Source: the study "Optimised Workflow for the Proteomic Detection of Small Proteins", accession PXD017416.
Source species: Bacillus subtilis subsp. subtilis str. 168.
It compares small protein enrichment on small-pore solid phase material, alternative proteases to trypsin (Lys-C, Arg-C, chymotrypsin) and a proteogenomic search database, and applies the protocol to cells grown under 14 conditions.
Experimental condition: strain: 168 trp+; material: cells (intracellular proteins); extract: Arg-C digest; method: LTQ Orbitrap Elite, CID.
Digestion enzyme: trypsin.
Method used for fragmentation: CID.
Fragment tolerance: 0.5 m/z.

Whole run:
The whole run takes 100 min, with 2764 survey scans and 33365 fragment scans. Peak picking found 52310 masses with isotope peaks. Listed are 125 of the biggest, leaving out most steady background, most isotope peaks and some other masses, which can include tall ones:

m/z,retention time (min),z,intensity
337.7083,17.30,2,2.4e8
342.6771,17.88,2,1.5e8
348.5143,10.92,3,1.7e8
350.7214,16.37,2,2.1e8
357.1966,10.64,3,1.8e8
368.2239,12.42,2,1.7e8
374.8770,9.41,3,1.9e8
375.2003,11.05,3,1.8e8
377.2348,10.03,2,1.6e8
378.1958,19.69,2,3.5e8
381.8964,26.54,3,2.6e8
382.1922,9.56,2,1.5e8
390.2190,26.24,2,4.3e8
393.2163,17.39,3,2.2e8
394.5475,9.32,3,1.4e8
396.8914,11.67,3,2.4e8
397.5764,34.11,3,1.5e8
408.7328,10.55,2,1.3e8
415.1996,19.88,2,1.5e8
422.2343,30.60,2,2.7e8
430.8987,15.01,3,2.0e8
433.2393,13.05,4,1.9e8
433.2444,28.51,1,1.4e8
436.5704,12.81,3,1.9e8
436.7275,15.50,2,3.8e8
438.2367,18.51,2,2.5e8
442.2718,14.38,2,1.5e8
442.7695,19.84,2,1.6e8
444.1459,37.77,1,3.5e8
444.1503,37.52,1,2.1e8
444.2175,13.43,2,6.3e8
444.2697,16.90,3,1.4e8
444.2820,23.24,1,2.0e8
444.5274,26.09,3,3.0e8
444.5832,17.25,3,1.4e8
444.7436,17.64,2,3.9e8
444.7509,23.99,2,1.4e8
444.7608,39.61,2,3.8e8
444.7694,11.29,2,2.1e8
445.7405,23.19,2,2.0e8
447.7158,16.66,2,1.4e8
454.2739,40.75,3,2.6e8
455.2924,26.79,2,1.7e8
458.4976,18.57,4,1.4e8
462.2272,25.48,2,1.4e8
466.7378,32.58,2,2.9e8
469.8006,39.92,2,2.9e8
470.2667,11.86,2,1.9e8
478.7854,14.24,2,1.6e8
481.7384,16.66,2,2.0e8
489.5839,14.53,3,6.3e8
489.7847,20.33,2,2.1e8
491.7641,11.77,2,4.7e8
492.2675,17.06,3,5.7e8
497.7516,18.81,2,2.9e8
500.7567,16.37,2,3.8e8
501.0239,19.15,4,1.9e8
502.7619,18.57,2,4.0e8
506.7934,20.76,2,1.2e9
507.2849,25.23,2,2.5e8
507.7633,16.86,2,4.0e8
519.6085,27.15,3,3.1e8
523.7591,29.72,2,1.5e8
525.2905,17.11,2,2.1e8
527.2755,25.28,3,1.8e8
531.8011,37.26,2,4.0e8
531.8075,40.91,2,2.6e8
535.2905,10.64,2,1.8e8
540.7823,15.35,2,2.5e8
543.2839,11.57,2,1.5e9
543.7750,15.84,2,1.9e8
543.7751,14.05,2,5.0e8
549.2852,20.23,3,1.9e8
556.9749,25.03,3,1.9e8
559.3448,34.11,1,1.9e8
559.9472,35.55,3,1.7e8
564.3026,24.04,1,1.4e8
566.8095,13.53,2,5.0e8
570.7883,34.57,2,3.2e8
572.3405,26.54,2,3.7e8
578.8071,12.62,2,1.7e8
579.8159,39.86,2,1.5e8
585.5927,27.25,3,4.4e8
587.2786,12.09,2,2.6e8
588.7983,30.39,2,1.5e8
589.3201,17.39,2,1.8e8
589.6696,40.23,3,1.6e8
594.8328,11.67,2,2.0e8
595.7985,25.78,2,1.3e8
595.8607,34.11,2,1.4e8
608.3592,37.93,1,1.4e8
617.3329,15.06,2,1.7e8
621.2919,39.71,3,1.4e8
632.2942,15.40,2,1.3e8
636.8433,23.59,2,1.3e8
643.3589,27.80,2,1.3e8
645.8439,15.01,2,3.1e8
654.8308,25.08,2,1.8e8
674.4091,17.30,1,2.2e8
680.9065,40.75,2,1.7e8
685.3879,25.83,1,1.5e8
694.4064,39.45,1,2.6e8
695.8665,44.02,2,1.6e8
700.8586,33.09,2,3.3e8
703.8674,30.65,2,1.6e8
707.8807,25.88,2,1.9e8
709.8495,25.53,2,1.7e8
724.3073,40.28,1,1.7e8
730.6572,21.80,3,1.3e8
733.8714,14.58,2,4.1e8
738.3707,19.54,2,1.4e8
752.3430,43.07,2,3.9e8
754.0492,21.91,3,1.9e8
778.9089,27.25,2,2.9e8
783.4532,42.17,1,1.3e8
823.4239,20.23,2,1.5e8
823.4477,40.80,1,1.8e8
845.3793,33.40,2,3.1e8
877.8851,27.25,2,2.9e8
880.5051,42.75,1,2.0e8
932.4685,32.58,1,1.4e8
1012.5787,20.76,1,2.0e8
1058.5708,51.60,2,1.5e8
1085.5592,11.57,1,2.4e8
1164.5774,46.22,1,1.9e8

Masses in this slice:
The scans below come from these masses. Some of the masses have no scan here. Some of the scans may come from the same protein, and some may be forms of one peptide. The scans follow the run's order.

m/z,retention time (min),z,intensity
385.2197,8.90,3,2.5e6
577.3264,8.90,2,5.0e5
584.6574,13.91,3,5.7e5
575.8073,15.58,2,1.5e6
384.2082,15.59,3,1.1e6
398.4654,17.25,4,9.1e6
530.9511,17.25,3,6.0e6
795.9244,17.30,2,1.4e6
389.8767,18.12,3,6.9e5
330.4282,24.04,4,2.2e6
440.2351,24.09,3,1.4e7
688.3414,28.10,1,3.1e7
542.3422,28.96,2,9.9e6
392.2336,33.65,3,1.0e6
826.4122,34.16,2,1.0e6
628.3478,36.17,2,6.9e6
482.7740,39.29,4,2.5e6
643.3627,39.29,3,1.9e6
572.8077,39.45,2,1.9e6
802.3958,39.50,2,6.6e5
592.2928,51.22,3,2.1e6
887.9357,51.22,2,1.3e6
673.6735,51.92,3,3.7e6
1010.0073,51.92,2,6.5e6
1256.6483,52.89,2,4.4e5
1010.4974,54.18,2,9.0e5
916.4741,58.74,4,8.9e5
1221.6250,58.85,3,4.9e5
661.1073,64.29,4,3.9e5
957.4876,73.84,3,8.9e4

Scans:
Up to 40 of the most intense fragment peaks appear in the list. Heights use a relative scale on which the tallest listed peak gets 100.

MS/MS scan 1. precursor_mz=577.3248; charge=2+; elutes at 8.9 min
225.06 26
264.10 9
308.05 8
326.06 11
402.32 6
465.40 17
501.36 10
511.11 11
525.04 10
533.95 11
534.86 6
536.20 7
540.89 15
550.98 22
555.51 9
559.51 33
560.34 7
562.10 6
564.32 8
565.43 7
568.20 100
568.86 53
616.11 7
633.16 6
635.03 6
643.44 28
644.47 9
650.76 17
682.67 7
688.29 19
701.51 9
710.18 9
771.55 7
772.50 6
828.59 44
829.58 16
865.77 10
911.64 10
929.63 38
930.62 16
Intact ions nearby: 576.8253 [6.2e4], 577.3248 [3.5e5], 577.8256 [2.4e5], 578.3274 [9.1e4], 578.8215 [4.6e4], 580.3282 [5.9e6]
Assigned peaks:
  402.32 y3+
  501.36 y4+
  643.44 y6+
  771.55 y7+
  828.59 y8+
  929.63 y9+
  465.40 y9++
  533.95 y10++
  225.06 b2+
  326.06 b3+
  511.11 b5+
  865.77 b9+
  911.64 y9-H2O+
  525.04 y10-H2O++
  308.05 b3-H2O+
  564.32 b6-H2O+
  568.20 prec-H2O++
  644.47 y6+ isotope
  829.58 y8+ isotope
  930.62 y9+ isotope
Proposed peptide: SHTGKAAVLNR, probability 99%
From: 3-isopropylmalate dehydratase small subunit (leuD, P94568)

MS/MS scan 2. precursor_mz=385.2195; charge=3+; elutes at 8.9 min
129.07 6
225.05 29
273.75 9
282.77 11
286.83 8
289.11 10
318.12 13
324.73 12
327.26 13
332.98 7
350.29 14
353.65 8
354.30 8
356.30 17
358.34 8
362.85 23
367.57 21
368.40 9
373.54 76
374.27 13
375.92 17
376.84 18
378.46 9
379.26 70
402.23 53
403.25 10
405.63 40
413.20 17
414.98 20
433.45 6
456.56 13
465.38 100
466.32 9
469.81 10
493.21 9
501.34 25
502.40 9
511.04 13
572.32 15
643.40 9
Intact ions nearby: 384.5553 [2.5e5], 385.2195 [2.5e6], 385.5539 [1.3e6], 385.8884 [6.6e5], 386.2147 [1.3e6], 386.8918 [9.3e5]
The same neutral mass as scan 1, in a different charge state and at about the same time. Shared peaks include scan 1's b2+, y3+, y4+, y6+ and y9++.
Assigned peaks:
  289.11 y2+
  402.23 y3+
  501.34 y4+
  572.32 y5+
  286.83 y5++
  643.40 y6+
  414.98 y8++
  465.38 y9++
  225.05 b2+
  376.84 b8++
  433.45 b9++
  493.21 b5-H2O+
  282.77 b6-H2O++
  318.12 b7-H2O++
  327.26 b7++ or b10+++
  379.26 prec-H2O+++
  403.25 y3+ isotope
  502.40 y4+ isotope
Proposed peptide: SHTGKAAVLNR, probability 99%
From: 3-isopropylmalate dehydratase small subunit (leuD, P94568)

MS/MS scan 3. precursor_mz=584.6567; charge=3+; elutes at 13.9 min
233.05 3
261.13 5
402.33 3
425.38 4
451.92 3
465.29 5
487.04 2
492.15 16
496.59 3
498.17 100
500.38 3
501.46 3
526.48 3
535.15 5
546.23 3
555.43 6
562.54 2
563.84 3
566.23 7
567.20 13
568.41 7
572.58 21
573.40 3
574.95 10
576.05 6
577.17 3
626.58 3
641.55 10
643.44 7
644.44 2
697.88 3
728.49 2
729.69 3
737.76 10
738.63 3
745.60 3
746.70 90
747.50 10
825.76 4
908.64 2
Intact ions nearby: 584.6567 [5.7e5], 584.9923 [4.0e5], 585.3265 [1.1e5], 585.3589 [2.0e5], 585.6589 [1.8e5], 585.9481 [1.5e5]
Relative to scan 2, the neutral mass is about 598.31 Da heavier. Recurring here: that scan's y3+, y4+, y5+, y6+ and y9++.
Assigned peaks:
  402.33 y3+
  501.46 y4+
  572.58 y5+
  643.44 y6+
  465.29 y9++
  641.55 y12++
  746.70 y14++
  498.17 y14+++
  261.13 b2+
  737.76 y14-H2O++
  492.15 y14-H2O+++
  573.40 y5+ isotope
  644.44 y6+ isotope
Proposed peptide: MEPLKSHTGKAAVLNR, probability 99%
From: 3-isopropylmalate dehydratase small subunit (leuD, P94568)

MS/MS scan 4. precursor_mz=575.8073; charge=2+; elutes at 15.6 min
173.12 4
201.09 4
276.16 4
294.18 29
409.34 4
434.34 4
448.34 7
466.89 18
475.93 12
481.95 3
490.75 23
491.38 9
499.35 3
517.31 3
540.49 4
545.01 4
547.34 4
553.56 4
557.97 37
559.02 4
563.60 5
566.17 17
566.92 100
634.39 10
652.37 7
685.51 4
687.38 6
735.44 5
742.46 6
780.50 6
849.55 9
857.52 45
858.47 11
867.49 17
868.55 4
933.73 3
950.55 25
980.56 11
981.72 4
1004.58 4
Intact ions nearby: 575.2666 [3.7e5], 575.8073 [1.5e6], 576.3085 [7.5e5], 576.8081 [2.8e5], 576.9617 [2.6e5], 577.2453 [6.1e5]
Assigned peaks:
  294.18 y2+
  409.34 y3+
  652.37 y5+
  780.50 y6+
  867.49 y7+
  434.34 y7++
  980.56 y8+
  490.75 y8++
  540.49 y9++
  499.35 b5+
  742.46 b7+
  857.52 b8+
  1004.58 b9+
  276.16 y2-H2O+
  634.39 y5-H2O+
  849.55 y7-H2O+
  566.92 prec-H2O++
  858.47 b8+ isotope
  868.55 y7+ isotope
  981.72 y8+ isotope
Proposed peptide: AVLSKQDDFK, probability 99%
From: Uncharacterized protein YkzS (ykzS, C0H405)

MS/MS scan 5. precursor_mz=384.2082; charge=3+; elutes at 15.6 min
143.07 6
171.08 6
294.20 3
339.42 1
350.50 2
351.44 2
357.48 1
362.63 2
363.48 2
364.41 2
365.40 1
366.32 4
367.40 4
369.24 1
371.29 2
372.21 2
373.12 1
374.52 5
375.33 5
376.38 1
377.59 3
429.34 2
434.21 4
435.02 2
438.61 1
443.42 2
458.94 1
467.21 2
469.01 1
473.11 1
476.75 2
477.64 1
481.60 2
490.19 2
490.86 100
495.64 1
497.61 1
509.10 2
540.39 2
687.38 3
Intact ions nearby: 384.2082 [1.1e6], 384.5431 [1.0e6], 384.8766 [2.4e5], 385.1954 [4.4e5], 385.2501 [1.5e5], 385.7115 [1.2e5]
Same neutral mass as scan 4, at another charge and at about the same time. Shared peaks include scan 4's y2+, y7++, y8++ and y9++.
Assigned peaks:
  294.20 y2+
  434.21 y7++
  490.86 y8++
  540.39 y9++
  171.08 b2+
  371.29 b4+
  143.07 a2+
Proposed peptide: AVLSKQDDFK, probability 98%
From: Uncharacterized protein YkzS (ykzS, C0H405)

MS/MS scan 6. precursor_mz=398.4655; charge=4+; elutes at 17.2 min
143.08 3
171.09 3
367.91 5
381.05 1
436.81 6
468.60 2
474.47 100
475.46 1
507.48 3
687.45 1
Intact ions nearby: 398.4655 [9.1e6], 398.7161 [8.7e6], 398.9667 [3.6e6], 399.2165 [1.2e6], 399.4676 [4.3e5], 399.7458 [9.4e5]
Assigned peaks:
  367.91 y5++
  436.81 y10+++
  474.47 y11+++
  507.48 y12+++
  171.09 b2+
  143.08 a2+
Proposed peptide: AVLSKQDDFKHFR, probability 90%
From: Uncharacterized protein YkzS (ykzS, C0H405)

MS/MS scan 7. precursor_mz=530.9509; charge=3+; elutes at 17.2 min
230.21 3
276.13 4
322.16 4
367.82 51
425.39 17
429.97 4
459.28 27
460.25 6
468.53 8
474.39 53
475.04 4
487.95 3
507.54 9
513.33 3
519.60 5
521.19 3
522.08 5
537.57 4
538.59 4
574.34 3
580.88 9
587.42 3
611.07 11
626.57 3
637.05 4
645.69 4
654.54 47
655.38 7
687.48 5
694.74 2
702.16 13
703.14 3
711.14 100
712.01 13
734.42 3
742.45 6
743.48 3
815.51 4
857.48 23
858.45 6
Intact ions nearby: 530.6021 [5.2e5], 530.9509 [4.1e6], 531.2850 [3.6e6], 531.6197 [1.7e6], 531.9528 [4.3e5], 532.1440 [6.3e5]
The same neutral mass as scan 6, at another charge and at about the same time. Shared peaks include scan 6's y5++, y11+++ and y12+++.
Assigned peaks:
  322.16 y2+
  459.28 y3+
  587.42 y4+
  734.42 y5+
  367.82 y5++
  425.39 y6++
  611.07 y9++
  654.54 y10++
  711.14 y11++
  474.39 y11+++
  507.54 y12+++
  742.45 b7+
  857.48 b8+
  702.16 y11-H2O++
  460.25 y3+ isotope
  743.48 b7+ isotope
  858.45 b8+ isotope
Proposed peptide: AVLSKQDDFKHFR, probability 99%
From: Uncharacterized protein YkzS (ykzS, C0H405)

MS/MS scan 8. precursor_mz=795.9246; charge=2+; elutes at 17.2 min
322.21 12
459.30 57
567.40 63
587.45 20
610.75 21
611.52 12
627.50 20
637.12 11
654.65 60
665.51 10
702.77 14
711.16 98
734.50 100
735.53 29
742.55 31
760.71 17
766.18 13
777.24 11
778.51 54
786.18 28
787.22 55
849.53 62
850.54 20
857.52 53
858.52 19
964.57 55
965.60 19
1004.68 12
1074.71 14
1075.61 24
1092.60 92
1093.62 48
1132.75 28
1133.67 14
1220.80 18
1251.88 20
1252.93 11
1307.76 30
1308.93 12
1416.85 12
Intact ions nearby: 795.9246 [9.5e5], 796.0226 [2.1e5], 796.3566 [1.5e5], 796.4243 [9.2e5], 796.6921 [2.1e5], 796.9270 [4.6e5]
Same neutral mass as scan 7, in a different charge state and at about the same time. Shared peaks include that scan's b7+, b8+, y2+, y3+, y4+, y5+, y10++ and y11++.
Assigned peaks:
  322.21 y2+
  459.30 y3+
  587.45 y4+
  734.50 y5+
  849.53 y6+
  964.57 y7+
  1092.60 y8+
  1220.80 y9+
  1307.76 y10+
  654.65 y10++
  711.16 y11++
  760.71 y12++
  627.50 b6+
  742.55 b7+
  857.52 b8+
  1004.68 b9+
  1132.75 b10+
  1416.85 b12+
  1074.71 y8-H2O+
  1075.61 y8-NH3+
  787.22 prec-H2O++
  735.53 y5+ isotope
  850.54 y6+ isotope
  858.52 b8+ isotope
  965.60 y7+ isotope
  1093.62 y8+ isotope
  1133.67 b10+ isotope
  1308.93 y10+ isotope
Proposed peptide: AVLSKQDDFKHFR, probability 99%
From: Uncharacterized protein YkzS (ykzS, C0H405)

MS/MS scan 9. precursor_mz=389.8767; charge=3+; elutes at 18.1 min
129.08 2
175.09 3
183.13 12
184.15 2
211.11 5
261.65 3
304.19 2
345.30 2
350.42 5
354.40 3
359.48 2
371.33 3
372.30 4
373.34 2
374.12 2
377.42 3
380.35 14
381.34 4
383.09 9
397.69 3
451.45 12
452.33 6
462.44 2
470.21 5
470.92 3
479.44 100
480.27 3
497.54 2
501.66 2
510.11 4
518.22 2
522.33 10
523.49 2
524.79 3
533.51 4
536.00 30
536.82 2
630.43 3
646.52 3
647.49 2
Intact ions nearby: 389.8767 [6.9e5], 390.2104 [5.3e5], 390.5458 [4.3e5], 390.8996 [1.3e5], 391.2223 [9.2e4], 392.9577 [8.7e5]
Assigned peaks:
  175.09 y1+
  451.45 y3+
  522.33 y4+
  354.40 y6++
  397.69 y7++
  479.44 y8++
  536.00 y9++
  211.11 b2+
  518.22 b5+
  646.52 b6+
  359.48 b7++
  183.13 a2+
  523.49 y4+ isotope
Proposed peptide: PIYSGKAFER, probability 99%
From: Electron transfer flavoprotein subunit alpha (etfA, P94551)

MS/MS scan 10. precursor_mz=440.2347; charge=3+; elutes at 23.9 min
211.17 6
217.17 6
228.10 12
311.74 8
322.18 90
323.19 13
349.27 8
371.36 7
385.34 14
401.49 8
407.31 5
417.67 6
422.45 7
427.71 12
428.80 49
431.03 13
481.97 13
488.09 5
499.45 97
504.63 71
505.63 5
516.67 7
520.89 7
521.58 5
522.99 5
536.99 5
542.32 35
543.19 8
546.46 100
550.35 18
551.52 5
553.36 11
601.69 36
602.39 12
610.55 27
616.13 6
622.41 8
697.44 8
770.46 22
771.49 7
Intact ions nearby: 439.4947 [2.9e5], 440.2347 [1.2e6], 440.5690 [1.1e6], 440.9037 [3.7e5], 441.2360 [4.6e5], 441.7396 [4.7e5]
Assigned peaks:
  322.18 y2+
  550.35 y4+
  697.44 y5+
  349.27 y5++
  417.67 y6++
  546.46 y8++
  610.55 y9++
  228.10 b2+
  622.41 b5+
  311.74 b5++
  385.34 b6++
  499.45 b8++
  211.17 b2-NH3+
  551.52 y4+ isotope
Proposed peptide: VQKEHFLDFR, probability 99%
From: Uncharacterized protein YkzS (ykzS, C0H405)

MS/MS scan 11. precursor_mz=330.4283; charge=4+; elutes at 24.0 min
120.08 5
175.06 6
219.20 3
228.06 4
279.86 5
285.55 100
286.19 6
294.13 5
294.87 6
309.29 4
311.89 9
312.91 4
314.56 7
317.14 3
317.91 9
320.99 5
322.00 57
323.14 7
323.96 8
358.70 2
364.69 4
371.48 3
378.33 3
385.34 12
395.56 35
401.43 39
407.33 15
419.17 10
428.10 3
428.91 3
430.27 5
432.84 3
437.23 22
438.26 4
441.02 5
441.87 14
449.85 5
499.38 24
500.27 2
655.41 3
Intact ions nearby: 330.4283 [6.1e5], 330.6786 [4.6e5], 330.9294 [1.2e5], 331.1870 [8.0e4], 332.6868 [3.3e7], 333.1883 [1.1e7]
The same neutral mass as scan 10, in a different charge state and at about the same time. Recurring here: scan 10's b2+, b5++, b6++, b8++ and y2+.
Assigned peaks:
  175.06 y1+
  322.00 y2+
  437.23 y3+
  407.33 y9+++
  228.06 b2+
  311.89 b5++
  385.34 b6++
  441.87 b7++
  499.38 b8++
  419.17 y3-H2O+
  120.08 immonium F
  438.26 y3+ isotope
Proposed peptide: VQKEHFLDFR, probability 99%
From: Uncharacterized protein YkzS (ykzS, C0H405)

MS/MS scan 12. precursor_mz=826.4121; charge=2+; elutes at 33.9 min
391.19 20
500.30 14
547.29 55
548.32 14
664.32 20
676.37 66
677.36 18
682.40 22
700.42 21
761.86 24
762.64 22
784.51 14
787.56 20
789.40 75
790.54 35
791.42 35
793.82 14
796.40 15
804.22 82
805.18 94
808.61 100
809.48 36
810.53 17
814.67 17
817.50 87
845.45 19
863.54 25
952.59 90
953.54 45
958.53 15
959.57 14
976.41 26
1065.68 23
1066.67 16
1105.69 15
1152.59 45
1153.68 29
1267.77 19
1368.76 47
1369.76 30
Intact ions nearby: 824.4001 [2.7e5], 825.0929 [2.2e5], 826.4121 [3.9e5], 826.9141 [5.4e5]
Assigned peaks: no ion series assigned
Proposed peptide: unknown

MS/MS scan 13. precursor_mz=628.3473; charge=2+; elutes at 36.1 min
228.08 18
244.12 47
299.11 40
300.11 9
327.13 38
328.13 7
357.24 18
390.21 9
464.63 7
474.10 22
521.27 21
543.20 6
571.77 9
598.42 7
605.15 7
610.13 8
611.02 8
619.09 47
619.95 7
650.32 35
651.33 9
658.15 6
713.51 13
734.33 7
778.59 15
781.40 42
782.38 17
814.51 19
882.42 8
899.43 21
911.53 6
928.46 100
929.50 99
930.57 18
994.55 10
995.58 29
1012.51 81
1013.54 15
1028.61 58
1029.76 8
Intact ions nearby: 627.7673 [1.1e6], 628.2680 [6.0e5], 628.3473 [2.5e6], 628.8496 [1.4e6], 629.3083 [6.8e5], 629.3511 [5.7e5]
Assigned peaks:
  244.12 y2+
  357.24 y3+
  598.42 y5+
  713.51 y6+
  814.51 y7+
  929.50 y8+
  1028.61 y9+
  571.77 y10++
  228.08 b2+
  327.13 b3+
  543.20 b5+
  658.15 b6+
  899.43 b8+
  1012.51 b9+
  911.53 y8-H2O+
  882.42 b8-NH3+
  994.55 b9-H2O+
  995.58 b9-NH3+
  299.11 a3+
  619.09 prec-H2O++
  930.57 y8+ isotope
  1013.54 b9+ isotope
  1029.76 y9+ isotope
Proposed peptide: INVDTDQIIPK, probability 99%
From: 3-isopropylmalate dehydratase small subunit (leuD, P94568)

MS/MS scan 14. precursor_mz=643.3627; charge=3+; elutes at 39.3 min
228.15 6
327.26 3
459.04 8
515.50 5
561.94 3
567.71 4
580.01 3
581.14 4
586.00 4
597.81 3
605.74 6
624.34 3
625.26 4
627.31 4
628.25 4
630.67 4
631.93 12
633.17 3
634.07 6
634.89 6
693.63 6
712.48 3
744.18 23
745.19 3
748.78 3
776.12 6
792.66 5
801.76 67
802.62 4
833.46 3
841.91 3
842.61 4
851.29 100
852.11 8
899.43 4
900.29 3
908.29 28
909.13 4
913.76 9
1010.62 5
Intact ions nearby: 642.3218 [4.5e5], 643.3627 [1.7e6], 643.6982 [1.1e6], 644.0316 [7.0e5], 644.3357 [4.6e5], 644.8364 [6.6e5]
Compared with scan 13, the neutral mass is about 672.39 Da heavier. The peaks in common include scan 13's b2+, b3+ and b8+. Moved by the same mass, divided by the ion's charge: scan 13's y10++ to 908.29 (y15++ here).
Assigned peaks:
  459.04 y7++
  515.50 y8++
  693.63 y11++
  744.18 y12++
  801.76 y13++
  851.29 y14++
  908.29 y15++
  228.15 b2+
  327.26 b3+
  899.43 b8+
  900.29 b8+ isotope
Proposed peptide: INVDTDQIIPKQFLKR, probability 90%
From: 3-isopropylmalate dehydratase small subunit (leuD, P94568)

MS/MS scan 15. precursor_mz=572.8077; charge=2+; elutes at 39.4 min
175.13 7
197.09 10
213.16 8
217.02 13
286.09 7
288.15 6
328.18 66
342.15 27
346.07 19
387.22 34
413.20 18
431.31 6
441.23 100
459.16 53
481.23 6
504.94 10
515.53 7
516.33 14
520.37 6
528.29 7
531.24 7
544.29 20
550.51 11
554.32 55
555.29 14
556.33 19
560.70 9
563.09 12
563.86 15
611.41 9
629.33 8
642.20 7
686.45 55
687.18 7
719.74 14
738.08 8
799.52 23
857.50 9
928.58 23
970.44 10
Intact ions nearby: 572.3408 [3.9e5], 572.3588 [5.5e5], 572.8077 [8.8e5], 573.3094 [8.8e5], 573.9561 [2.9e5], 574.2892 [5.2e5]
Assigned peaks:
  175.13 y1+
  288.15 y2+
  387.22 y3+
  516.33 y4+
  686.45 y6+
  799.52 y7+
  928.58 y8+
  217.02 b2+
  346.07 b3+
  459.16 b4+
  629.33 b6+
  857.50 b8+
  970.44 b9+
  556.33 y5-NH3+
  520.37 y9-H2O++
  328.18 b3-H2O+
  441.23 b4-H2O+
  554.32 b5-H2O+
  431.31 a4+
  544.29 a5+
  563.86 prec-H2O++
Proposed peptide: SEELIGEVLR, probability 99%
From: Aldo-keto reductase IolS (iolS, P46336)

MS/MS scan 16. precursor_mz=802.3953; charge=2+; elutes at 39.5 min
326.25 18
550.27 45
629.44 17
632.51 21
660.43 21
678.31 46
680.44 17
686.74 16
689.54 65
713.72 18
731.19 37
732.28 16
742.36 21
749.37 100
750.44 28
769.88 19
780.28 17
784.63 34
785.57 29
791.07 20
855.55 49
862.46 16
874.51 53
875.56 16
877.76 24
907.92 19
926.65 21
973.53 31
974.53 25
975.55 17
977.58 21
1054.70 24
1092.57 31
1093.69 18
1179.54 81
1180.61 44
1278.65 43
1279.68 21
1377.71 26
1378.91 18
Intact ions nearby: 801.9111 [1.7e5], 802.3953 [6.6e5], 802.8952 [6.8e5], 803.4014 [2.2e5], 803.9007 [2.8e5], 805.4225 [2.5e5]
Assigned peaks:
  550.27 y4+
  678.31 y5+
  749.37 y6+
  862.46 y7+
  977.58 y8+
  1092.57 y9+
  1179.54 y10+
  1278.65 y11+
  1377.71 y12+
  689.54 y12++
  326.25 b3+
  742.36 b7+
  855.55 b8+
  926.65 b9+
  1054.70 b10+
  660.43 y5-H2O+
  680.44 y12-H2O++
  750.44 y6+ isotope
  1093.69 y9+ isotope
  1180.61 y10+ isotope
  1279.68 y11+ isotope
  1378.91 y12+ isotope
Proposed peptide: IIVVSDDIAQDEMR, probability 99%
From: PTS system fructose-specific EIIB component (levE, P26380)

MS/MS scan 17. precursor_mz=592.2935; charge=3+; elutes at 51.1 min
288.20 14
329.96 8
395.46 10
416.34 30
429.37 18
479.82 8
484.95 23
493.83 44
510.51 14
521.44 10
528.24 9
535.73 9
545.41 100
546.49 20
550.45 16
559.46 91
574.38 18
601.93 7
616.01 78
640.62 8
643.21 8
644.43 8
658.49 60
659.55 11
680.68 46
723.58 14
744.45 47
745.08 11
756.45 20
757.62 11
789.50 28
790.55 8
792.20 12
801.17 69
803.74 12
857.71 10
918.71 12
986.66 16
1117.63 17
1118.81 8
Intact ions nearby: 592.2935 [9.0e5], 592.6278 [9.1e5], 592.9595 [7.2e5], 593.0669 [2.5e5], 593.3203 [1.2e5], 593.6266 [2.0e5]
Assigned peaks:
  416.34 y3+
  545.41 y4+
  658.49 y5+
  329.96 y5++
  789.50 y6+
  395.46 y6++
  510.51 y8++
  756.45 b6+
  429.37 b7++
  986.66 b8+
  493.83 b8++
  1117.63 b9+
  559.46 b9++
  616.01 b10++
  680.68 b11++
  801.17 b13++
  484.95 b8-H2O++
  550.45 b9-H2O++
  792.20 b13-H2O++
  288.20 b2+ or y2+
  744.45 y12++ or b12++
  546.49 y4+ isotope
  659.55 y5+ isotope
  757.62 b6+ isotope
  790.55 y6+ isotope
  1118.81 b9+ isotope
Proposed peptide: MRPEEITEMIEQLR, probability 99%
From: Uncharacterized protein YkzS (ykzS, C0H405)

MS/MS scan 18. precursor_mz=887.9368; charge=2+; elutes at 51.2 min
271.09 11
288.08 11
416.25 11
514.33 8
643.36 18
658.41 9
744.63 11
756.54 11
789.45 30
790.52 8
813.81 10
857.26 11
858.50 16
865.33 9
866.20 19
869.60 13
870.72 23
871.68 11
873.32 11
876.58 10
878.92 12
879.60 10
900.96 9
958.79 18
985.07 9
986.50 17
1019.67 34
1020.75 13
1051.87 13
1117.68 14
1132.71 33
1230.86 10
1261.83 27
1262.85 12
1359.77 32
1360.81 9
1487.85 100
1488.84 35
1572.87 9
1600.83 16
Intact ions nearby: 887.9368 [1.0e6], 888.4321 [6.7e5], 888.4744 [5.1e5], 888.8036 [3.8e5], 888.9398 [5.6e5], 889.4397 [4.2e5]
Same neutral mass as scan 17, at another charge and at about the same time. Recurring here: that scan's b6+, b8+, b9+, y3+, y5+ and y6+.
Assigned peaks:
  416.25 y3+
  658.41 y5+
  789.45 y6+
  1019.67 y8+
  1132.71 y9+
  1261.83 y10+
  1487.85 y12+
  514.33 b4+
  643.36 b5+
  756.54 b6+
  986.50 b8+
  1117.68 b9+
  1230.86 b10+
  1359.77 b11+
  1600.83 b13+
  271.09 b2-NH3+
  1572.87 a13+
  288.08 b2+ or y2+
  744.63 y12++ or b12++
  878.92 prec-H2O++
  790.52 y6+ isotope
  1020.75 y8+ isotope
  1262.85 y10+ isotope
  1360.81 b11+ isotope
  1488.84 y12+ isotope
Proposed peptide: MRPEEITEMIEQLR, probability 99%
From: Uncharacterized protein YkzS (ykzS, C0H405)

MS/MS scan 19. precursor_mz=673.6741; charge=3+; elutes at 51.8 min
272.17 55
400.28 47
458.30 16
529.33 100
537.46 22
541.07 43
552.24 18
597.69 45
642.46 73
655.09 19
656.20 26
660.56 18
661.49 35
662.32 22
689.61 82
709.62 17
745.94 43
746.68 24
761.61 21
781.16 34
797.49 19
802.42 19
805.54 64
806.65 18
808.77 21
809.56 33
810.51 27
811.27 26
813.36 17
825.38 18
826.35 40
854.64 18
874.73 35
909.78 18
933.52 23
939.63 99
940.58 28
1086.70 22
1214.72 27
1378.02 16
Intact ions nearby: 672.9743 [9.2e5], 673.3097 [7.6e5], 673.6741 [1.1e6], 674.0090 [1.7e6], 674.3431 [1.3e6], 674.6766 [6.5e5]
Assigned peaks:
  272.17 y2+
  400.28 y3+
  529.33 y4+
  642.46 y5+
  805.54 y6+
  933.52 y7+
  541.07 y8++
  597.69 y9++
  761.61 y13++
  825.38 y14++
  826.35 b9+
  939.63 b10+
  1086.70 b11+
  1214.72 b12+
  689.61 b13++
  745.94 b14++
  874.73 b16++
  806.65 y6+ isotope
  940.58 b10+ isotope
Proposed peptide: GIAQQGGDVIFQYLEQPR, probability 99%
From: Uncharacterized protein YkzS (ykzS, C0H405)

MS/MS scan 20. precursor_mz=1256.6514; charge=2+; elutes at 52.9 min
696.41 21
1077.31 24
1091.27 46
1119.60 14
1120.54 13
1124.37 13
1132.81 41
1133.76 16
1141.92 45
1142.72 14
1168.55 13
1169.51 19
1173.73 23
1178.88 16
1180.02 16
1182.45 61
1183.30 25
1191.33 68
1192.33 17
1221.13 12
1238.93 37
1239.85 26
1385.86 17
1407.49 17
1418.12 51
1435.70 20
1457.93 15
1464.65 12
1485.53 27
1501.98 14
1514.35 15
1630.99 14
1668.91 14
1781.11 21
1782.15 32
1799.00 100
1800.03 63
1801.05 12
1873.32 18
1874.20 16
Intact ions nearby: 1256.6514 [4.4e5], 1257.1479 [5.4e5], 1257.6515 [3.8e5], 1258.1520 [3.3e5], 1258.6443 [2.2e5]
Assigned peaks: no ion series assigned
Proposed peptide: unidentified

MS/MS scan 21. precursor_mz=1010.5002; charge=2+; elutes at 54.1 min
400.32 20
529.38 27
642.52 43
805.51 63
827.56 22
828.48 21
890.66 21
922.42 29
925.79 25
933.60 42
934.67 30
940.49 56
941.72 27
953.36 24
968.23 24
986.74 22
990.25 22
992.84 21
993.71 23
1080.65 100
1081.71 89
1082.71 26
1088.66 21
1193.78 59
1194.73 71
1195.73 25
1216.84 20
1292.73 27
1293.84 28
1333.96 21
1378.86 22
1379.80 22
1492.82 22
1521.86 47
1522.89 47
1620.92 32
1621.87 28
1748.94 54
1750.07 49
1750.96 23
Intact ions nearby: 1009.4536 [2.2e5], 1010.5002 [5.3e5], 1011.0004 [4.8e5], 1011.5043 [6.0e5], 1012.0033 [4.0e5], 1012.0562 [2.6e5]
Assigned peaks:
  400.32 y3+
  529.38 y4+
  642.52 y5+
  805.51 y6+
  933.60 y7+
  1080.65 y8+
  1193.78 y9+
  1292.73 y10+
  1521.86 y13+
  925.79 y16++
  827.56 b9+
  940.49 b10+
  1378.86 b13+
  1620.92 b15+
  1748.94 b16+
  934.67 y7+ isotope
  1379.80 b13+ isotope
  1522.89 y13+ isotope
  1621.87 b15+ isotope
  1750.07 b16+ isotope
Proposed peptide: GIAQQ(+0.98)GGDVIFQYLEQPR, probability 50%; or GIAQ(+0.98)QGGDVIFQYLEQPR, probability 45%
From: Uncharacterized protein YkzS (ykzS, C0H405)

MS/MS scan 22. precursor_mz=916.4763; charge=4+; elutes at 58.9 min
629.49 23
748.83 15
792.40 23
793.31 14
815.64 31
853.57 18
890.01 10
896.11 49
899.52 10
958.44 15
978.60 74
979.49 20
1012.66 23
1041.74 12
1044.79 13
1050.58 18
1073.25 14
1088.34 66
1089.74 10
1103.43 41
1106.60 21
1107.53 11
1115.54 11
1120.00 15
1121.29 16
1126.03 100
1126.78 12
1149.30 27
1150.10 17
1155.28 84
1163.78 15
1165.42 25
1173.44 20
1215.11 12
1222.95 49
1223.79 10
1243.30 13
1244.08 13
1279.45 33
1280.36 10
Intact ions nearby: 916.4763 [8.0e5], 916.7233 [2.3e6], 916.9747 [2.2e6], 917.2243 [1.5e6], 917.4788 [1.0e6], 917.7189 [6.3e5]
Assigned peaks:
  629.49 y5+
  978.60 y8+
  1106.60 y9+
  1155.28 y31+++
  1115.54 b21++
  1173.44 b22++
  1222.95 b23++
  815.64 b23+++
  1279.45 b24++
  896.11 b25+++
  1088.34 b30+++
  1126.03 b31+++
  792.40 y6+ or b8+
  979.49 y8+ isotope
  1107.53 y9+ isotope
Proposed peptide: SIGVSNFSLEQLKEANKDGLVDVLQGEYNLLNR, probability 90%
From: Aldo-keto reductase IolS (iolS, P46336)

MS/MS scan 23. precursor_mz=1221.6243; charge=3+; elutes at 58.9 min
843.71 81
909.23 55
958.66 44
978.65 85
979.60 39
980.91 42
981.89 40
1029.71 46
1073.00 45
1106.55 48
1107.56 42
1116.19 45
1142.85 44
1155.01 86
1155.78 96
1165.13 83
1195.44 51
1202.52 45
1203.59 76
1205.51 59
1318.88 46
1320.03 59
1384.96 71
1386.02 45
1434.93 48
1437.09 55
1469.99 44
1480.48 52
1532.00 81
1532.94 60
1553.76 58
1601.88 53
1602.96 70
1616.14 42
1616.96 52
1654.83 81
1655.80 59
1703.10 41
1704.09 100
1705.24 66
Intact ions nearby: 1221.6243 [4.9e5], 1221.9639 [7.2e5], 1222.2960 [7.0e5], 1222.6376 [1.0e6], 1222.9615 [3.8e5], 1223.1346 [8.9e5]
Assigned peaks:
  978.65 y8+
  1106.55 y9+
  1318.88 y11+
  1703.10 y15+
  1553.76 y27++
  979.60 y8+ isotope
  1107.56 y9+ isotope
Proposed peptide: SIGVSNFSLEQLKEANKDGLVDVLQGEYNLLNR, probability 60%; or anything else, probability 40%
From: Aldo-keto reductase IolS (iolS, P46336), if the peptide is right

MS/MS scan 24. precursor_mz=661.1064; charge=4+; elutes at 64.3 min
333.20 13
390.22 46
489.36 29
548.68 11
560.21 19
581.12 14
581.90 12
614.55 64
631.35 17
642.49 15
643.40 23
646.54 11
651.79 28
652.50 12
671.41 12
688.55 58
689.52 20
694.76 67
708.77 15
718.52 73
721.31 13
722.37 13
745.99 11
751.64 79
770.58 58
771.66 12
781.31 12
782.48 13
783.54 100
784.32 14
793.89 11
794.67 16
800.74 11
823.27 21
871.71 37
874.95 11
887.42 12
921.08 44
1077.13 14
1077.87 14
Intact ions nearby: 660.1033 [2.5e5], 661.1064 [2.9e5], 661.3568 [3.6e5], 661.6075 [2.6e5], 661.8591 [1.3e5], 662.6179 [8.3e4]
Assigned peaks:
  333.20 y3+
  390.22 y4+
  489.36 y5+
  560.21 y6+
  631.35 y7+
  688.55 y8+
  871.71 b16++
  921.08 b17++
  614.55 b17+++
  694.76 b20+++
  1077.13 b21++
  718.52 b21+++
  751.64 b22+++
  770.58 b23+++
  671.41 y8-NH3+ or b19+++
  783.54 y16-H2O++ or y9-H2O+
  823.27 b25+++ or y24-H2O+++
  689.52 y8+ isotope
Proposed peptide: GVKSKEGFQPLQELAEVLGAAVGASR, probability 90%
From: Electron transfer flavoprotein subunit alpha (etfA, P94551)

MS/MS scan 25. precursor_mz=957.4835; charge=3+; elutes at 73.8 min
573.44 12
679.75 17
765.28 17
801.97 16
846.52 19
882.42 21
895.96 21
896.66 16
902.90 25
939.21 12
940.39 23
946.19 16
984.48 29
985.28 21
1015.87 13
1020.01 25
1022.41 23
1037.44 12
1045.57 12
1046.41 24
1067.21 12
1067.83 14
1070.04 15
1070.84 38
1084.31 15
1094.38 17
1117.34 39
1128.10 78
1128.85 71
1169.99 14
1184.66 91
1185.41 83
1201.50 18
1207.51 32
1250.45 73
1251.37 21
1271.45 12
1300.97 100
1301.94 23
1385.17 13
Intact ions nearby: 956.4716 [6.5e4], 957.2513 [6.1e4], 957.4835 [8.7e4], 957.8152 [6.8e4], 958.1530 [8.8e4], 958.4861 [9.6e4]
Assigned peaks: no ion series assigned
Proposed peptide: unassigned

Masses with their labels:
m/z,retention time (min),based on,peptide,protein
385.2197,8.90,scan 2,SHTGKAAVLNR,leuD
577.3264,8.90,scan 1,SHTGKAAVLNR,leuD
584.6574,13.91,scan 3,MEPLKSHTGKAAVLNR,leuD
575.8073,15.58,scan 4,AVLSKQDDFK,ykzS
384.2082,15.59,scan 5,AVLSKQDDFK,ykzS
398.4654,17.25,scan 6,AVLSKQDDFKHFR,ykzS
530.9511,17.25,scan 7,AVLSKQDDFKHFR,ykzS
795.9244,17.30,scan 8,AVLSKQDDFKHFR,ykzS
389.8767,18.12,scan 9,PIYSGKAFER,etfA
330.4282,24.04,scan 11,VQKEHFLDFR,ykzS
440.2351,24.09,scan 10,VQKEHFLDFR,ykzS
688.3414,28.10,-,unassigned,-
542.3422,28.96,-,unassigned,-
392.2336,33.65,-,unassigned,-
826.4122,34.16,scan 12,unassigned,-
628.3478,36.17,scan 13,INVDTDQIIPK,leuD
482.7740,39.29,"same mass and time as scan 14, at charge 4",INVDTDQIIPKQFLKR,leuD
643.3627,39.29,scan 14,INVDTDQIIPKQFLKR,leuD
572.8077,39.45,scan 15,SEELIGEVLR,iolS
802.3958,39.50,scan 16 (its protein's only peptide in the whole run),IIVVSDDIAQDEMR,levE (rests on one peptide)
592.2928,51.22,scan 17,MRPEEITEMIEQLR,ykzS
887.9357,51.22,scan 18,MRPEEITEMIEQLR,ykzS
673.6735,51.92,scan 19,GIAQQGGDVIFQYLEQPR,ykzS
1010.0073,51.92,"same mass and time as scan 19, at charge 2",GIAQQGGDVIFQYLEQPR,ykzS
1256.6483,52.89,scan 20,unassigned,-
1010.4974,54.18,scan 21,GIAQQ(+0.98)GGDVIFQYLEQPR (site uncertain),ykzS
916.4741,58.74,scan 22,SIGVSNFSLEQLKEANKDGLVDVLQGEYNLLNR,iolS
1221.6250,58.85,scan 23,SIGVSNFSLEQLKEANKDGLVDVLQGEYNLLNR (uncertain),"iolS, if the peptide is right"
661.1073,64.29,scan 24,GVKSKEGFQPLQELAEVLGAAVGASR,etfA
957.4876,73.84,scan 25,unassigned,-

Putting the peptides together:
- Scans 1, 2, 3, 13 and 14: 4 peptides of 3-isopropylmalate dehydratase small subunit (leuD, P94568). These scans cover residues 1-32 of its 199 residues.
- Scans 4, 5, 6, 7, 8, 10, 11, 17, 18, 19 and 21: 5 peptides of Uncharacterized protein YkzS (ykzS, C0H405). These scans cover residues 1-14 and 23-63 of its 64 residues.
- Scans 9 and 24: 2 peptides of Electron transfer flavoprotein subunit alpha (etfA, P94551). These scans cover residues 134-143 and 212-237 of its 325 residues.
- Scans 15 and 22: 2 peptides of Aldo-keto reductase IolS (iolS, P46336). These scans cover residues 63-72 and 151-183 of its 310 residues. Scan 23 may belong here too.